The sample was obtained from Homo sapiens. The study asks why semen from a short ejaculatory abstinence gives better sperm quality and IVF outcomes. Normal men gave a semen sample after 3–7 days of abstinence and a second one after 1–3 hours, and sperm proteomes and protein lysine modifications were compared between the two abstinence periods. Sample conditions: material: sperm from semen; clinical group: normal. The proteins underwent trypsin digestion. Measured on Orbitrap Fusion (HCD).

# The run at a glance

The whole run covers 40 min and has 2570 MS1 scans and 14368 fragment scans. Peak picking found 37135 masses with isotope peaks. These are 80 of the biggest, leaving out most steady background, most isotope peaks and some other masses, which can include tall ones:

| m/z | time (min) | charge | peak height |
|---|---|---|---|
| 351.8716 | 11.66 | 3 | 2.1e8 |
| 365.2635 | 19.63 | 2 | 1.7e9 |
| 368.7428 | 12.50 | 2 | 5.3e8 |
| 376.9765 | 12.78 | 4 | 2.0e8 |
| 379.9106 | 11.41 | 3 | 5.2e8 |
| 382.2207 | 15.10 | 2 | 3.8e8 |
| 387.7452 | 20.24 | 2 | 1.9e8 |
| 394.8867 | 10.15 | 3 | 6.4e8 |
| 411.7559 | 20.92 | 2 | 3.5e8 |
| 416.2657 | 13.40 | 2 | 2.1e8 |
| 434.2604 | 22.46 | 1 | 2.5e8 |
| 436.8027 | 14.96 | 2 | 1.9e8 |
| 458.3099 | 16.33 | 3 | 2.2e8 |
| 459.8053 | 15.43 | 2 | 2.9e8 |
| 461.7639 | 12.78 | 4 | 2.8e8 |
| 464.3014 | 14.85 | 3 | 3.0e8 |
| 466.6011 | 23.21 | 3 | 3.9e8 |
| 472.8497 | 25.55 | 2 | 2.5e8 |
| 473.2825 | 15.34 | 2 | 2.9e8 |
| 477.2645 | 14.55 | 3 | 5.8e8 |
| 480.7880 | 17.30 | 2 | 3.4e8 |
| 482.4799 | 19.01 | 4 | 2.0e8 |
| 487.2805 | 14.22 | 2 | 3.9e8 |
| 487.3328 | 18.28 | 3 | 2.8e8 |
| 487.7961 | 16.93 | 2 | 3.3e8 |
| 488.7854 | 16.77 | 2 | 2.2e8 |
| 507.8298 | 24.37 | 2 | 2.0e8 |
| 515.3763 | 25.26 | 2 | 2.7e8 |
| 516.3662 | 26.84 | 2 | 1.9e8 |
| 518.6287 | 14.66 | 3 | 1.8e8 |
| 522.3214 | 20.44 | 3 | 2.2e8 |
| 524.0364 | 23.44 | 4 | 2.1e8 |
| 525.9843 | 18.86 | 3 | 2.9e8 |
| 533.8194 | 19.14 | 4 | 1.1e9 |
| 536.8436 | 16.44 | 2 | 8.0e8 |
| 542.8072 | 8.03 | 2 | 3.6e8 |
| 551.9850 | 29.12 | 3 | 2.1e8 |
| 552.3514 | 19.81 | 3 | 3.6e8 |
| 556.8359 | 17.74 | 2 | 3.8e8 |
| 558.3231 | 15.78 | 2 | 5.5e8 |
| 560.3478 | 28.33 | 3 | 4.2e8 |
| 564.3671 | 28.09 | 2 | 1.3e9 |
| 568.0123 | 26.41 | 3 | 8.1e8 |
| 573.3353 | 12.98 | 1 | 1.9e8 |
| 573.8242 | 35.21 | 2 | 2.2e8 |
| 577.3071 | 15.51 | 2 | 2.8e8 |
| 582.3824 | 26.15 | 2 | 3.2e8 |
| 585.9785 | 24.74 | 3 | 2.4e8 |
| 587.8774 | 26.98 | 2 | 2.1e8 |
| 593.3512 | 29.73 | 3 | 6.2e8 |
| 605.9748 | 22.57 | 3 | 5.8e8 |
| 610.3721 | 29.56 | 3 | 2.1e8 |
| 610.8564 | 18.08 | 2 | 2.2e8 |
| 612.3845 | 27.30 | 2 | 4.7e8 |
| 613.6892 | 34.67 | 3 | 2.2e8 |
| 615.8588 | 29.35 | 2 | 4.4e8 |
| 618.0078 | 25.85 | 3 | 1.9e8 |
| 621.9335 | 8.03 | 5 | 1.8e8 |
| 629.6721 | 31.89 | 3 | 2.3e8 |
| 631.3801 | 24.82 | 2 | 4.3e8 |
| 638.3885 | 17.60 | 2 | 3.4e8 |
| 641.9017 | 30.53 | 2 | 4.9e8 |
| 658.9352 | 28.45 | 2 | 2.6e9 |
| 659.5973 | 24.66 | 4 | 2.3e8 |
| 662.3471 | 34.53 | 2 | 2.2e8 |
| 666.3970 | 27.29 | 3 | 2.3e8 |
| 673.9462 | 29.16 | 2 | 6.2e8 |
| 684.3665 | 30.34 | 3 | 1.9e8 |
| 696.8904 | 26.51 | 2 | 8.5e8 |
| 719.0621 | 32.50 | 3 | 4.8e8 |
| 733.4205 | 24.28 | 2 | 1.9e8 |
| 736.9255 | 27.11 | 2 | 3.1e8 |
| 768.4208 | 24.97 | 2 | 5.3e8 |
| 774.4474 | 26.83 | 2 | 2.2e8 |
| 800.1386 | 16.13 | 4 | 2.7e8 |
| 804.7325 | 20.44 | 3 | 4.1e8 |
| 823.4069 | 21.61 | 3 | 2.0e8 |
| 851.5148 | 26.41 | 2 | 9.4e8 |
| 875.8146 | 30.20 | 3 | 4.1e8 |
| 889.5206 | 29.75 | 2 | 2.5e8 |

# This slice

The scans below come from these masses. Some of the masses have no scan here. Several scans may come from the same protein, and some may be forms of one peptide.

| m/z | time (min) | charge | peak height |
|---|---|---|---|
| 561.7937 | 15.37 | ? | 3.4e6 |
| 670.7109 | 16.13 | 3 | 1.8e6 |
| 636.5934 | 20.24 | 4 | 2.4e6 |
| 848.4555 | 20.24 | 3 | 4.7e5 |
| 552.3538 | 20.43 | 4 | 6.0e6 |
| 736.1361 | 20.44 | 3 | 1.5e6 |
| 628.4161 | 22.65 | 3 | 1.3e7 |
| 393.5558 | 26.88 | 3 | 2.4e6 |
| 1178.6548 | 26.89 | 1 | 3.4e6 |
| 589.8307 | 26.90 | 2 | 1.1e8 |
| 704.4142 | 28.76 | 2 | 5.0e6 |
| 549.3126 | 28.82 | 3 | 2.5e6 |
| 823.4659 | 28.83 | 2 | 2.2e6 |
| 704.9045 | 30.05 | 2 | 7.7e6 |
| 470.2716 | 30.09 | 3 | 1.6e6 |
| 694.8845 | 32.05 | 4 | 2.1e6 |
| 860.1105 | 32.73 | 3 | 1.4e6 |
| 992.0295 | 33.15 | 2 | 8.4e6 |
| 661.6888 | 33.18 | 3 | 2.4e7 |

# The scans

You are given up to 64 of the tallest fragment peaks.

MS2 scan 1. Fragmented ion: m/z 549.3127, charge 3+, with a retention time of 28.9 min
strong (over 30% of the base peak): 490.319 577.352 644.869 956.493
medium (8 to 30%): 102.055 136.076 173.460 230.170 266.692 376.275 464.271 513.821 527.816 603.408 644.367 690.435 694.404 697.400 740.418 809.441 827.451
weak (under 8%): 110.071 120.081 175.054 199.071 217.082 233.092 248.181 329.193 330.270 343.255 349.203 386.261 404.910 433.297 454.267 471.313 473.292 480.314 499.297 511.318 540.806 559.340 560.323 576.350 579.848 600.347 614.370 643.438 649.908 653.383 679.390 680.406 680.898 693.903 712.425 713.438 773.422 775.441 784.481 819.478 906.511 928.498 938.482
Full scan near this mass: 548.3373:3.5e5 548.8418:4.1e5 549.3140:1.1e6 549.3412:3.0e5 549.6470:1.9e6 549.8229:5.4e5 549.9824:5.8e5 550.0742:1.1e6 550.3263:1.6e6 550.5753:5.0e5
Leading candidate: [TMT6plex]-SFLYSELSNK[TMT6plex] (99%)
Annotation: [(376.275, "y1"), (490.319, "y2"), (690.435, "y4"), (819.478, "y5"), (906.511, "y6"), (464.271, "b2"), (577.352, "b3"), (740.418, "b4"), (827.451, "b5"), (956.493, "b6"), (473.292, "y2-NH3"), (560.323, "y3-NH3"), (559.340, "b3-H2O"), (809.441, "b5-H2O"), (938.482, "b6-H2O"), (712.425, "a4"), (928.498, "a6"), (199.071, "SE-H2O internal"), (217.082, "SE internal"), (102.055, "imm. E"), (120.081, "imm. F"), (136.076, "imm. Y"), (230.170, "cleaved tag")]

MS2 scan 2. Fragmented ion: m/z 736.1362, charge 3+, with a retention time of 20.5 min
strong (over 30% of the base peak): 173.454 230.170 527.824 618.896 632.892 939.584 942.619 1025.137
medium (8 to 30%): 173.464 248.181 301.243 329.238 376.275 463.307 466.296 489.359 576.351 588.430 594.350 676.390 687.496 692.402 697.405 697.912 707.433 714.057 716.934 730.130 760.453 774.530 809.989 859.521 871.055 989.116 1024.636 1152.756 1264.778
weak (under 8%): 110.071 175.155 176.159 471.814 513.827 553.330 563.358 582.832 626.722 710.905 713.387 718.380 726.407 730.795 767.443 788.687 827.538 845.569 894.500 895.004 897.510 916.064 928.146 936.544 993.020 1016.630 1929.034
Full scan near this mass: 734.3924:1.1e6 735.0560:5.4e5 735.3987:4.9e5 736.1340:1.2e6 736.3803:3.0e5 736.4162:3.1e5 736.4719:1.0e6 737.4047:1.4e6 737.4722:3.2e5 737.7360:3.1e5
Leading candidate: [TMT6plex]-VHSSGK[TMT6plex]PIPASVVLK[TMT6plex] (99%)
Annotation: [(376.275, "y1"), (489.359, "y2"), (588.430, "y3"), (687.496, "y4"), (774.530, "y5"), (845.569, "y6"), (942.619, "y7"), (471.814, "y7++"), (1152.756, "y9"), (827.538, "y12++"), (871.055, "y13++"), (939.584, "y14++"), (626.722, "y14+++"), (329.238, "b1"), (466.296, "b2"), (553.330, "b3"), (527.824, "b6++"), (576.351, "b7++"), (1264.778, "b8"), (632.892, "b8++"), (716.934, "b10++"), (760.453, "b11++"), (809.989, "b12++"), (859.521, "b13++"), (916.064, "b14++"), (301.243, "a1"), (730.130, "precursor-H2O+++"), (110.071, "imm. H"), (230.170, "cleaved tag")]

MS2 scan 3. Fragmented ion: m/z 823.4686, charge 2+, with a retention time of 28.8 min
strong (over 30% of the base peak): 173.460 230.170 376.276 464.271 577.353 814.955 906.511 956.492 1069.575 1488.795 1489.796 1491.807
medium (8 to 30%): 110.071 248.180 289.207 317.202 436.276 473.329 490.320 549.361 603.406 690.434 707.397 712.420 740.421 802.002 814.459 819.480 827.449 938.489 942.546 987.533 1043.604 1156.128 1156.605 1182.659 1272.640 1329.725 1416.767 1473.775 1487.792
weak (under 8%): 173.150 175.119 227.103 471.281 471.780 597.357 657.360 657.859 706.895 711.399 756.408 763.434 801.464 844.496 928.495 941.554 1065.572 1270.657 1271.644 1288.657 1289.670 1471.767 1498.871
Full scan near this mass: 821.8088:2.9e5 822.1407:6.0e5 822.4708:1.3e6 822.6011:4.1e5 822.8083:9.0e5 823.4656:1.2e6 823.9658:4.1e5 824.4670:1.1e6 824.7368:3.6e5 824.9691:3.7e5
Same neutral mass as scan 1, at another charge and at about the same time. The peaks in common include scan 1's b4, b5, b6, y1, y2, y4, y5 and y6.
Leading candidate: [TMT6plex]-SFLYSELSNK[TMT6plex] (99%)
Annotation: [(376.276, "y1"), (490.320, "y2"), (690.434, "y4"), (819.480, "y5"), (906.511, "y6"), (1182.659, "y8"), (1329.725, "y9"), (317.202, "b1"), (464.271, "b2"), (577.353, "b3"), (740.421, "b4"), (827.449, "b5"), (956.492, "b6"), (1069.575, "b7"), (1156.605, "b8"), (1270.657, "b9"), (801.464, "y5-H2O"), (938.489, "b6-H2O"), (289.207, "a1"), (436.276, "a2"), (549.361, "a3"), (712.420, "a4"), (928.495, "a6"), (814.459, "precursor-H2O++"), (814.955, "precursor-NH3++"), (230.170, "cleaved tag")]

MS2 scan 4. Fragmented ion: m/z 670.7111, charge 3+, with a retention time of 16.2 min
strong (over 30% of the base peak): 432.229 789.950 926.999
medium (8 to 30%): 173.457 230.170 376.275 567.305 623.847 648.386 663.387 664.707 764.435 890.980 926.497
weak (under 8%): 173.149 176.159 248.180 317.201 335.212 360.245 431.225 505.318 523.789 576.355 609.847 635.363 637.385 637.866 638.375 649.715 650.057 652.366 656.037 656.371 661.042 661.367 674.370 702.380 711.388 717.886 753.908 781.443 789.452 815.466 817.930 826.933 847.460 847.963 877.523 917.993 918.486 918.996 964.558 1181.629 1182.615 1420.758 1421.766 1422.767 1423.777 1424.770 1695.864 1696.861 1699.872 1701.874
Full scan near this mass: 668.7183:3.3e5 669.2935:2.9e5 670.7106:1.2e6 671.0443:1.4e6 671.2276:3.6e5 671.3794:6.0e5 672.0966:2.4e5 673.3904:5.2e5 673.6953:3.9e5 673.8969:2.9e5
Leading candidate: [TMT6plex]-SDPC[Carbamidomethyl]K[TMT6plex]SLTSAEK[TMT6plex] (99%)
Annotation: [(376.275, "y1"), (505.318, "y2"), (576.355, "y3"), (663.387, "y4"), (764.435, "y5"), (877.523, "y6"), (964.558, "y7"), (789.950, "y10++"), (847.460, "y11++"), (317.201, "b1"), (432.229, "b2"), (523.789, "b5++"), (567.305, "b6++"), (623.847, "b7++"), (674.370, "b8++"), (717.886, "b9++"), (817.930, "b11++"), (781.443, "y10-NH3++"), (664.707, "precursor-H2O+++"), (702.380, "PC[Carbamidomethyl]K[TMT6plex]S internal"), (815.466, "PC[Carbamidomethyl]K[TMT6plex]SL internal"), (230.170, "cleaved tag"), (847.963, "y11++ isotope")]

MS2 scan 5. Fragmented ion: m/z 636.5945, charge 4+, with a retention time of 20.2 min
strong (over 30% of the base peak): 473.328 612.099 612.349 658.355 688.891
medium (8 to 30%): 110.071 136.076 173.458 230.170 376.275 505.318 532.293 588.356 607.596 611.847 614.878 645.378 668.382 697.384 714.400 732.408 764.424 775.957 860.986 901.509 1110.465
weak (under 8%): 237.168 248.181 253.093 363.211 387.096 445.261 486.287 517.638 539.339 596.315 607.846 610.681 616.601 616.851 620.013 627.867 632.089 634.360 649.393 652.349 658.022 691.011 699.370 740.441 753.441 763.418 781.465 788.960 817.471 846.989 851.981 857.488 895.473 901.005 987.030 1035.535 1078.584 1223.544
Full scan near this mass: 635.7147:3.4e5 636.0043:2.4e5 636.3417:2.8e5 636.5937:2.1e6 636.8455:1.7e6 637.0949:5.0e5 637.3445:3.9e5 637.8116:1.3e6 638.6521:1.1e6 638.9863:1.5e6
Leading candidate: [TMT6plex]-SQSLSYAS[Phospho]LK[TMT6plex]AGSHDPK[TMT6plex] (95%)
Annotation: [(376.275, "y1"), (473.328, "y2"), (237.168, "y2++"), (588.356, "y3"), (363.211, "y4++"), (445.261, "b2"), (532.293, "b3"), (645.378, "b4"), (732.408, "b5"), (895.473, "b6"), (691.011, "b15+++"), (740.441, "y10-H3PO4++"), (775.957, "y11-H3PO4++"), (857.488, "y12-H3PO4++"), (901.005, "y13-H3PO4++"), (714.400, "b5-H2O"), (1035.535, "b8-H3PO4"), (753.441, "b10-H3PO4++"), (788.960, "b11-H3PO4++"), (817.471, "b12-H3PO4++"), (860.986, "b13-H3PO4++"), (987.030, "b15-H3PO4++"), (612.099, "precursor-H3PO4++++"), (632.089, "precursor-H2O++++"), (253.093, "HD internal"), (110.071, "imm. H"), (136.076, "imm. Y"), (230.170, "cleaved tag"), (612.349, "precursor-H3PO4++++ isotope"), (901.509, "y13-H3PO4++ isotope")]

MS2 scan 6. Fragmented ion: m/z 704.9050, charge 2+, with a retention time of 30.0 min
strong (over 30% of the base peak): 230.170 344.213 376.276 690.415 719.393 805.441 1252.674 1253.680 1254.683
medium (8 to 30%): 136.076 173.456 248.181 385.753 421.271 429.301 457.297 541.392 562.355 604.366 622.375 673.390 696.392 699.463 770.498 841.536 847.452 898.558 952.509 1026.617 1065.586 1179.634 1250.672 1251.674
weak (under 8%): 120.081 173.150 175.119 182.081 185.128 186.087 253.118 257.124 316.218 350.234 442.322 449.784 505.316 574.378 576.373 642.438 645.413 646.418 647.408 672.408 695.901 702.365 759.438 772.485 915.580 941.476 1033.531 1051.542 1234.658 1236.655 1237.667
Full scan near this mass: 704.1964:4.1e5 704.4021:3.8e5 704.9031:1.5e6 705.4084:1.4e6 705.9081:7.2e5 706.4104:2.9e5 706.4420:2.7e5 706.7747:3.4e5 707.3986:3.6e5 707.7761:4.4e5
Leading candidate: [TMT6plex]-NLFN[Deamidated]QWK[TMT6plex] (99%)
Annotation: [(376.276, "y1"), (562.355, "y2"), (690.415, "y3"), (805.441, "y4"), (952.509, "y5"), (1065.586, "y6"), (344.213, "b1"), (457.297, "b2"), (604.366, "b3"), (719.393, "b4"), (847.452, "b5"), (1033.531, "b6"), (673.390, "y3-NH3"), (702.365, "b4-NH3"), (316.218, "a1"), (429.301, "a2"), (576.373, "a3"), (695.901, "precursor-H2O++"), (696.392, "precursor-NH3++"), (120.081, "imm. F"), (230.170, "cleaved tag")]

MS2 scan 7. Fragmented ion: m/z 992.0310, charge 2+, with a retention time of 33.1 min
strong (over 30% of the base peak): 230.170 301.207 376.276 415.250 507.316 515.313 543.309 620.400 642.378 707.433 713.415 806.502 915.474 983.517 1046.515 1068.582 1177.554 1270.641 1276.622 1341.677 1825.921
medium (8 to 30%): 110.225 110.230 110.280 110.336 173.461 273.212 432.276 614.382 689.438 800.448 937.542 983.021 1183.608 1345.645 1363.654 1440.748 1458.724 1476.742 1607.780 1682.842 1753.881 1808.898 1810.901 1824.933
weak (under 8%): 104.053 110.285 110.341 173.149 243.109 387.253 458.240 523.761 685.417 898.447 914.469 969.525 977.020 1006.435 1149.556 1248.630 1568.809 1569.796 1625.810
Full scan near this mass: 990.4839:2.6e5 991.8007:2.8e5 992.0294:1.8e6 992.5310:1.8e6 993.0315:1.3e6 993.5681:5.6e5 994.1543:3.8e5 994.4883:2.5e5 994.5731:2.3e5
Leading candidate: [TMT6plex]-ANQVASDMMVSLMK[TMT6plex] (99%)
Annotation: [(376.276, "y1"), (507.316, "y2"), (620.400, "y3"), (707.433, "y4"), (806.502, "y5"), (937.542, "y6"), (1068.582, "y7"), (1183.608, "y8"), (1270.641, "y9"), (1341.677, "y10"), (1440.748, "y11"), (1568.809, "y12"), (1682.842, "y13"), (301.207, "b1"), (415.250, "b2"), (543.309, "b3"), (642.378, "b4"), (713.415, "b5"), (800.448, "b6"), (915.474, "b7"), (1046.515, "b8"), (1177.554, "b9"), (1276.622, "b10"), (1363.654, "b11"), (1476.742, "b12"), (1607.780, "b13"), (898.447, "b7-NH3"), (1345.645, "b11-H2O"), (1458.724, "b12-H2O"), (273.212, "a1"), (387.253, "a2"), (515.313, "a3"), (614.382, "a4"), (685.417, "a5"), (1149.556, "a9"), (1248.630, "a10"), (983.021, "precursor-H2O++"), (983.517, "precursor-NH3++"), (243.109, "NQ internal"), (104.053, "imm. M"), (230.170, "cleaved tag")]

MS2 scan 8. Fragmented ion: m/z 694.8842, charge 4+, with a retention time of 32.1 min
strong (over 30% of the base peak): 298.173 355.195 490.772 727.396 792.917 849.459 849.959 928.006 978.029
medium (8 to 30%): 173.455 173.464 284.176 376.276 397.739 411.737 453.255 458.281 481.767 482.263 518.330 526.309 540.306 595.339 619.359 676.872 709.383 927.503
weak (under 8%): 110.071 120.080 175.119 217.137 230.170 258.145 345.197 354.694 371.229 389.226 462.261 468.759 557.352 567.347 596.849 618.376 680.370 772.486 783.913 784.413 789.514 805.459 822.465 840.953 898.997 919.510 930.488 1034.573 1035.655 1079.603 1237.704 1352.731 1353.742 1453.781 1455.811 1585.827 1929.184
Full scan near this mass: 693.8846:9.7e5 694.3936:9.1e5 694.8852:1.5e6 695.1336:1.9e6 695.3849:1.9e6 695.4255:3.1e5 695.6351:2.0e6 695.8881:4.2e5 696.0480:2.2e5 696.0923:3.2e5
Leading candidate: [TMT6plex]-N[Deamidated]LHNITGVLMTDSDFVSAVK[TMT6plex]R (99%)
Annotation: [(175.119, "y1"), (789.514, "y5"), (1035.655, "y7"), (518.330, "y7++"), (1237.704, "y9"), (619.359, "y9++"), (1352.731, "y10"), (676.872, "y10++"), (1453.781, "y11"), (727.396, "y11++"), (792.917, "y12++"), (849.459, "y13++"), (898.997, "y14++"), (927.503, "y15++"), (978.029, "y16++"), (1034.573, "y17++"), (345.197, "b1"), (458.281, "b2"), (595.339, "b3"), (298.173, "b3++"), (709.383, "b4"), (355.195, "b4++"), (822.465, "b5"), (411.737, "b5++"), (462.261, "b6++"), (490.772, "b7++"), (1079.603, "b8"), (540.306, "b8++"), (596.849, "b9++"), (772.486, "y5-NH3"), (783.913, "y12-H2O++"), (840.953, "y13-NH3++"), (453.255, "b6-H2O++"), (481.767, "b7-H2O++"), (482.263, "b7-NH3++"), (567.347, "a3"), (258.145, "TGV internal"), (371.229, "ITGV internal"), (110.071, "imm. H"), (120.080, "imm. F"), (230.170, "cleaved tag"), (784.413, "y12-H2O++ isotope"), (849.959, "y13++ isotope"), (928.006, "y15++ isotope"), (1353.742, "y10 isotope")]

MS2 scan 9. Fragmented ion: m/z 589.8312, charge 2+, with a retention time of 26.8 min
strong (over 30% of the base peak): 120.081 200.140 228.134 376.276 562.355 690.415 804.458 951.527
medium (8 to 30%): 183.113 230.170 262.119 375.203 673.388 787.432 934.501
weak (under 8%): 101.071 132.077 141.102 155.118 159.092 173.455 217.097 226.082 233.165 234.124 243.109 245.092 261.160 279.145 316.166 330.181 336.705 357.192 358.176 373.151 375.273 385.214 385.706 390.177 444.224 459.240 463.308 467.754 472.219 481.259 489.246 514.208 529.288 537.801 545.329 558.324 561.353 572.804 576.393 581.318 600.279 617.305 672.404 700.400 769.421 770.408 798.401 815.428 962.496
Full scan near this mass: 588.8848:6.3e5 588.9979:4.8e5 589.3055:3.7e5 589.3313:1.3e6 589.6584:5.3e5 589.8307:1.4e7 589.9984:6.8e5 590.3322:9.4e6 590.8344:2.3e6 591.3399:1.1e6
Against scan 6, this peptide measures about 230.15 Da lighter. The peaks in common include scan 6's y1, y2 and y3. Shifted by that mass: that scan's b4 to 489.246, b5 to 617.305.
Leading candidate: NLFNQWK[TMT6plex] (98%)
Annotation: [(376.276, "y1"), (562.355, "y2"), (690.415, "y3"), (804.458, "y4"), (951.527, "y5"), (228.134, "b2"), (375.203, "b3"), (489.246, "b4"), (617.305, "b5"), (545.329, "y2-NH3"), (672.404, "y3-H2O"), (673.388, "y3-NH3"), (787.432, "y4-NH3"), (934.501, "y5-NH3"), (467.754, "y5-NH3++"), (357.192, "b3-H2O"), (358.176, "b3-NH3"), (472.219, "b4-NH3"), (600.279, "b5-NH3"), (200.140, "a2"), (581.318, "precursor-NH3++"), (233.165, "LF-CO internal"), (234.124, "FN-CO internal"), (243.109, "NQ internal"), (261.160, "LF internal"), (262.119, "FN internal"), (390.177, "FNQ internal"), (101.071, "imm. Q"), (120.081, "imm. F"), (159.092, "imm. W"), (230.170, "cleaved tag")]

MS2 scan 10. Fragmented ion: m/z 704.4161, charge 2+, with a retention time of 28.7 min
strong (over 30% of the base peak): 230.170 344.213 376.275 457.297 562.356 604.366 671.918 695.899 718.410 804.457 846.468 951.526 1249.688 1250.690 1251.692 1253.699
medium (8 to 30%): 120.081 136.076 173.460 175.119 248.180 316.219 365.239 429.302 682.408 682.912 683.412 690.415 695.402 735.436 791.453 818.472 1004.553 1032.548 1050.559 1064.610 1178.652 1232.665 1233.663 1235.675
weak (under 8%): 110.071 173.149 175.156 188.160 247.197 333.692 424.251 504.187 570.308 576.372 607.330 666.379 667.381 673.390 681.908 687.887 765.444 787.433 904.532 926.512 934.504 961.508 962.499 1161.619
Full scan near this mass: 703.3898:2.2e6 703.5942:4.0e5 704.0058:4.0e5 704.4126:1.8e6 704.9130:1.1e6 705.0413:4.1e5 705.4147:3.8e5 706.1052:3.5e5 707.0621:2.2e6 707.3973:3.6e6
Compared with scan 9, the neutral mass is about 229.17 Da heavier. Shared peaks include scan 9's y1, y2, y3, y4 and y5. Moved by the same mass: that scan's b2 to 457.297, b3 to 604.366, b4 to 718.410, b5 to 846.468.
Leading candidate: [TMT6plex]-NLFNQWK[TMT6plex] (90%)
Annotation: [(376.275, "y1"), (562.356, "y2"), (690.415, "y3"), (804.457, "y4"), (951.526, "y5"), (1064.610, "y6"), (344.213, "b1"), (457.297, "b2"), (604.366, "b3"), (718.410, "b4"), (846.468, "b5"), (1032.548, "b6"), (673.390, "y3-NH3"), (787.433, "y4-NH3"), (934.504, "y5-NH3"), (316.219, "a1"), (429.302, "a2"), (576.372, "a3"), (818.472, "a5"), (1004.553, "a6"), (695.402, "precursor-H2O++"), (695.899, "precursor-NH3++"), (120.081, "imm. F"), (230.170, "cleaved tag")]

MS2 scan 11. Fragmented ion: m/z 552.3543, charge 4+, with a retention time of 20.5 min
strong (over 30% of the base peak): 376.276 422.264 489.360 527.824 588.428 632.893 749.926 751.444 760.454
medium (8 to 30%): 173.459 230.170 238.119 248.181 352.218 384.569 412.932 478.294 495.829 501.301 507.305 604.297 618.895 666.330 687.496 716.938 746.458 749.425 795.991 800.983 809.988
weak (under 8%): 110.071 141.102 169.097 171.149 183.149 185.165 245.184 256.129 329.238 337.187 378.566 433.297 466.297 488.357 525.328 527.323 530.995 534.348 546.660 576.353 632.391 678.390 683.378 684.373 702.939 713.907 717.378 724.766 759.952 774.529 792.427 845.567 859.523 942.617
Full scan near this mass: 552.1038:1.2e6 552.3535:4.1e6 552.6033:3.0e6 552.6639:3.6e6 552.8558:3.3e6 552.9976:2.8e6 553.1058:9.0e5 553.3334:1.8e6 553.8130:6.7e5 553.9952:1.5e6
The same neutral mass as scan 2, in a different charge state and at about the same time. The peaks in common include scan 2's b13++, y1, y2, y3, y4, y5, y6 and y7.
Leading candidate: [TMT6plex]-VHSSGK[TMT6plex]PIPASVVLK[TMT6plex] (99%)
Annotation: [(376.276, "y1"), (489.360, "y2"), (245.184, "y2++"), (588.428, "y3"), (687.496, "y4"), (774.529, "y5"), (845.567, "y6"), (942.617, "y7"), (329.238, "b1"), (466.297, "b2"), (527.824, "b6++"), (352.218, "b6+++"), (576.353, "b7++"), (384.569, "b7+++"), (632.893, "b8++"), (422.264, "b8+++"), (716.938, "b10++"), (478.294, "b10+++"), (760.454, "b11++"), (507.305, "b11+++"), (809.988, "b12++"), (859.523, "b13++"), (751.444, "b11-H2O++"), (800.983, "b12-H2O++"), (141.102, "PA-CO internal"), (169.097, "PA internal"), (238.119, "PAS-H2O internal"), (256.129, "PAS internal"), (110.071, "imm. H"), (230.170, "cleaved tag")]

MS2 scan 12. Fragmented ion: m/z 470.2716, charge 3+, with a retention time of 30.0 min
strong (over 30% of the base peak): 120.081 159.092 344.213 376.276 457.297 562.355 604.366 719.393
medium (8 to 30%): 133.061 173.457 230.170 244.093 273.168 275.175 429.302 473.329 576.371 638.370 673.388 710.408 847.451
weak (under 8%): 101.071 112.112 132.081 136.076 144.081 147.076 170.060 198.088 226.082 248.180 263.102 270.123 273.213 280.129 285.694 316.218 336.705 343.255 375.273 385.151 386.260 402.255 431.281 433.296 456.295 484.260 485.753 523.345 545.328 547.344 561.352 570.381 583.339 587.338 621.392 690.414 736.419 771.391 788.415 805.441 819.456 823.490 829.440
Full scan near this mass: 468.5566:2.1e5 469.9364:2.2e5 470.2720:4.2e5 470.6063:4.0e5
The same neutral mass as scan 6, in a different charge state and at about the same time. Shared peaks include that scan's b2, b3, b4, b5, y1, y2, y3 and y4.
Leading candidate: [TMT6plex]-NLFN[Deamidated]QWK[TMT6plex] (99%)
Annotation: [(376.276, "y1"), (562.355, "y2"), (690.414, "y3"), (805.441, "y4"), (344.213, "b1"), (457.297, "b2"), (604.366, "b3"), (719.393, "b4"), (847.451, "b5"), (545.328, "y2-NH3"), (273.168, "y2-NH3++"), (673.388, "y3-NH3"), (788.415, "y4-NH3"), (587.338, "b3-NH3"), (829.440, "b5-H2O"), (316.218, "a1"), (429.302, "a2"), (576.371, "a3"), (819.456, "a5"), (244.093, "N[Deamidated]Q internal"), (263.102, "FN[Deamidated] internal"), (101.071, "imm. Q"), (120.081, "imm. F"), (159.092, "imm. W"), (230.170, "cleaved tag")]

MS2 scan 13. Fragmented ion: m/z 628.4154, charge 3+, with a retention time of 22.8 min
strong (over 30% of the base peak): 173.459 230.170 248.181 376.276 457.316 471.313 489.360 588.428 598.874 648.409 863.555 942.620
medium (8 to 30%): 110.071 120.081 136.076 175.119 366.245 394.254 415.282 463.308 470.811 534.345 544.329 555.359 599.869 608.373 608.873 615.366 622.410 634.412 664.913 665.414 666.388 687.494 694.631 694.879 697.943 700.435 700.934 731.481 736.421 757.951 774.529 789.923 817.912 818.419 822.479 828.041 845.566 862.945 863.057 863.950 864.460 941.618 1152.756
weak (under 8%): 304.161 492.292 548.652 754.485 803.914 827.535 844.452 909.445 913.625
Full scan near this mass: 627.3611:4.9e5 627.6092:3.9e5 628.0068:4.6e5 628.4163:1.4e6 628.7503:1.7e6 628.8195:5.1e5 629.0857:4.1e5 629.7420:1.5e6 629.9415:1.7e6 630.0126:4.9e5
Against scan 2, this peptide measures about 323.16 Da lighter. Shared peaks include that scan's y1, y2, y3, y4, y5, y6, y7 and y9. Moved by the same mass, divided by the ion's charge: scan 2's b6++ to 366.245 (b3++ here), b8 to 941.618 (b5 here), b8++ to 471.313 (b5++ here), b10++ to 555.359 (b7++ here), b11++ to 598.874 (b8++ here).
Leading candidate: [TMT6plex]-SGK[TMT6plex]PIPASVVLK[TMT6plex] (99%)
Annotation: [(376.276, "y1"), (489.360, "y2"), (588.428, "y3"), (687.494, "y4"), (774.529, "y5"), (845.566, "y6"), (942.620, "y7"), (1152.756, "y9"), (731.481, "b3"), (366.245, "b3++"), (941.618, "b5"), (471.313, "b5++"), (555.359, "b7++"), (598.874, "b8++"), (648.409, "b9++"), (697.943, "b10++"), (754.485, "b11++"), (913.625, "a5"), (622.410, "precursor-H2O+++"), (230.170, "cleaved tag")]

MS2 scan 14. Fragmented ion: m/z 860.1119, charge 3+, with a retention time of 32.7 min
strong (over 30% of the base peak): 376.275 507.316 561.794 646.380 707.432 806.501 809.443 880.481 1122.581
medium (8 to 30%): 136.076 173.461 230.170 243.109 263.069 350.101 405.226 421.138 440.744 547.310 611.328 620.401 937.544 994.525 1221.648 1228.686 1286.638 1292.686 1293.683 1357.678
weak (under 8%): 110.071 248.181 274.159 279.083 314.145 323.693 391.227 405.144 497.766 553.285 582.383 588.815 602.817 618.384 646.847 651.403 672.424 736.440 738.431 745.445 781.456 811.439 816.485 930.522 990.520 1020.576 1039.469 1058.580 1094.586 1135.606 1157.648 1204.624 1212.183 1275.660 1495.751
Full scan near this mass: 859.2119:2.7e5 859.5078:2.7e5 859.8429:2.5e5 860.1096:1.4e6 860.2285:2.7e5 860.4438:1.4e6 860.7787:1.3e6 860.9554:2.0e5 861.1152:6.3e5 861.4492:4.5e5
Against scan 7, the neutral mass is about 595.27 Da heavier. Shared peaks include that scan's y1, y2, y3, y4, y5 and y6.
Leading candidate: [TMT6plex]-GLM[Oxidation]VYANQVASDM[Oxidation]MVSLMK[TMT6plex] (95%)
Annotation: [(376.275, "y1"), (507.316, "y2"), (620.401, "y3"), (707.432, "y4"), (806.501, "y5"), (937.544, "y6"), (1286.638, "y9"), (1357.678, "y10"), (547.310, "b3"), (646.380, "b4"), (809.443, "b5"), (880.481, "b6"), (994.525, "b7"), (1122.581, "b8"), (1221.648, "b9"), (1292.686, "b10"), (1020.576, "y7-CH4SO"), (1135.606, "y8-CH4SO"), (1293.683, "y10-CH4SO"), (582.383, "b4-CH4SO"), (745.445, "b5-CH4SO"), (816.485, "b6-CH4SO"), (930.522, "b7-CH4SO"), (1058.580, "b8-CH4SO"), (1157.648, "b9-CH4SO"), (1204.624, "b9-NH3"), (1228.686, "b10-CH4SO"), (1275.660, "b10-NH3"), (618.384, "a4"), (1094.586, "a8"), (243.109, "NQ internal"), (263.069, "DM[Oxidation] internal"), (279.083, "M[Oxidation]M internal"), (314.145, "ANQ internal"), (350.101, "SDM[Oxidation] internal"), (421.138, "ASDM[Oxidation] internal"), (136.076, "imm. Y"), (230.170, "cleaved tag")]

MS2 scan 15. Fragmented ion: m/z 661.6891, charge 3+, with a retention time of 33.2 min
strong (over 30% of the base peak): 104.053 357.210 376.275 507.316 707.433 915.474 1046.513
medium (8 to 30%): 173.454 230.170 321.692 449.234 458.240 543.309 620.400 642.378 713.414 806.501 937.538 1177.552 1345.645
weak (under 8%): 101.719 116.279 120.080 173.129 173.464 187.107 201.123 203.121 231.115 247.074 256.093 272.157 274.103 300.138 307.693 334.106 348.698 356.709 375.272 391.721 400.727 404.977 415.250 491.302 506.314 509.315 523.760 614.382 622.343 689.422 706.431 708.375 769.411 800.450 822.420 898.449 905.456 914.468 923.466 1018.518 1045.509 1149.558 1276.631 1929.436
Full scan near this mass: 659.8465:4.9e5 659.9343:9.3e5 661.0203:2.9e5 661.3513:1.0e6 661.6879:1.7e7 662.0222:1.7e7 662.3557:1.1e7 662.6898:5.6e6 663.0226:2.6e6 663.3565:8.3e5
The same neutral mass as scan 7, in a different charge state and at about the same time. Recurring here: that scan's b9, b10, y1, y2, y3, y4, y5 and y6.
Leading candidate: [TMT6plex]-ANQVASDMMVSLMK[TMT6plex] (99%)
Annotation: [(376.275, "y1"), (507.316, "y2"), (620.400, "y3"), (707.433, "y4"), (806.501, "y5"), (937.538, "y6"), (415.250, "b2"), (543.309, "b3"), (642.378, "b4"), (713.414, "b5"), (800.450, "b6"), (915.474, "b7"), (1046.513, "b8"), (1177.552, "b9"), (1276.631, "b10"), (689.422, "y4-H2O"), (898.449, "b7-NH3"), (1345.645, "b11-H2O"), (614.382, "a4"), (1018.518, "a8"), (1149.558, "a9"), (173.129, "SL-CO internal"), (187.107, "VS internal"), (201.123, "SL internal"), (203.121, "MV-CO internal"), (231.115, "MV internal"), (247.074, "DM internal"), (256.093, "ASD-H2O internal"), (274.103, "ASD internal"), (334.106, "SDM internal"), (104.053, "imm. M"), (230.170, "cleaved tag")]

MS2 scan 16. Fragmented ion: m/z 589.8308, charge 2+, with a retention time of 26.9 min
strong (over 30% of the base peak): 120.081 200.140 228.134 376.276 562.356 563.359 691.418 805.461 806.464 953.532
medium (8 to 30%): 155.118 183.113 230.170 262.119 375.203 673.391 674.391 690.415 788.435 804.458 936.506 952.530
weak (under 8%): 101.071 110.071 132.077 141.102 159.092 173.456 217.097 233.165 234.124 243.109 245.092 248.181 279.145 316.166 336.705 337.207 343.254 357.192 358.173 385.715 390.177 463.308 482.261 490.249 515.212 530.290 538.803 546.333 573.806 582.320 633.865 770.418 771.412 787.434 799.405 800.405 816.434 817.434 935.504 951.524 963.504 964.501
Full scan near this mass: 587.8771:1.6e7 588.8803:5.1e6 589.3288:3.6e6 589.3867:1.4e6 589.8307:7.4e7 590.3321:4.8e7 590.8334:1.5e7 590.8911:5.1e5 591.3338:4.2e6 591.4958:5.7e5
The same precursor as scan 9 and at about the same time. Recurring here: that scan's b2, b3, y1, y2, y3, y4 and y5.
Leading candidate: NLFNQWK[TMT6plex] (98%)
Annotation: [(376.276, "y1"), (562.356, "y2"), (690.415, "y3"), (804.458, "y4"), (951.524, "y5"), (228.134, "b2"), (375.203, "b3"), (673.391, "y3-NH3"), (787.434, "y4-NH3"), (357.192, "b3-H2O"), (358.173, "b3-NH3"), (200.140, "a2"), (234.124, "FN-CO internal"), (243.109, "NQ internal"), (262.119, "FN internal"), (390.177, "FNQ internal"), (101.071, "imm. Q"), (120.081, "imm. F"), (159.092, "imm. W"), (230.170, "cleaved tag")]

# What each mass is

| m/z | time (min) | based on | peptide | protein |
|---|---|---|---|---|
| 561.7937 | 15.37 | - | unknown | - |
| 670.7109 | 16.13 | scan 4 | [TMT6plex]-SDPC[Carbamidomethyl]K[TMT6plex]SLTSAEK[TMT6plex] | AKAP4 |
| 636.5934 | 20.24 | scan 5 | [TMT6plex]-SQSLSYAS[Phospho]LK[TMT6plex]AGSHDPK[TMT6plex] | AKAP4 |
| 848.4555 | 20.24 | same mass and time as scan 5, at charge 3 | [TMT6plex]-SQSLSYAS[Phospho]LK[TMT6plex]AGSHDPK[TMT6plex] | AKAP4 |
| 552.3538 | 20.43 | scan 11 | [TMT6plex]-VHSSGK[TMT6plex]PIPASVVLK[TMT6plex] | AKAP4 |
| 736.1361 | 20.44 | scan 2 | [TMT6plex]-VHSSGK[TMT6plex]PIPASVVLK[TMT6plex] | AKAP4 |
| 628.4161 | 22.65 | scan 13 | [TMT6plex]-SGK[TMT6plex]PIPASVVLK[TMT6plex] | AKAP4 |
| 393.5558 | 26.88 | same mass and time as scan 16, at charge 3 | NLFNQWK[TMT6plex] | AKAP4 |
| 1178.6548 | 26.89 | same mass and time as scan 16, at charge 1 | NLFNQWK[TMT6plex] | AKAP4 |
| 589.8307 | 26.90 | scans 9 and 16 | NLFNQWK[TMT6plex] | AKAP4 |
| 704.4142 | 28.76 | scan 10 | [TMT6plex]-NLFNQWK[TMT6plex] | AKAP4 |
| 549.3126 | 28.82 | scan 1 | [TMT6plex]-SFLYSELSNK[TMT6plex] | AKAP4 |
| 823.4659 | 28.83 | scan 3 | [TMT6plex]-SFLYSELSNK[TMT6plex] | AKAP4 |
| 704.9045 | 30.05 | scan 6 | [TMT6plex]-NLFN[Deamidated]QWK[TMT6plex] | AKAP4 |
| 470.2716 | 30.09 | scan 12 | [TMT6plex]-NLFN[Deamidated]QWK[TMT6plex] | AKAP4 |
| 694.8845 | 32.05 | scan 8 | [TMT6plex]-N[Deamidated]LHNITGVLMTDSDFVSAVK[TMT6plex]R | AKAP4 |
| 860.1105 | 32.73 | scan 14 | [TMT6plex]-GLM[Oxidation]VYANQVASDM[Oxidation]MVSLMK[TMT6plex] | AKAP4 |
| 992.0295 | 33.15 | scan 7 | [TMT6plex]-ANQVASDMMVSLMK[TMT6plex] | AKAP4 |
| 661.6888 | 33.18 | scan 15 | [TMT6plex]-ANQVASDMMVSLMK[TMT6plex] | AKAP4 |

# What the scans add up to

- Scans 1, 2, 3, 4, 5, 6, 7, 8, 9, 10, 11, 12, 13, 14, 15 and 16: 9 peptides of A-kinase anchor protein 4 (AKAP4, Q5JQC9). These scans cover residues 300-309, 332-350, 354-368, 389-416, 443-459 and 484-495 of its 854 residues.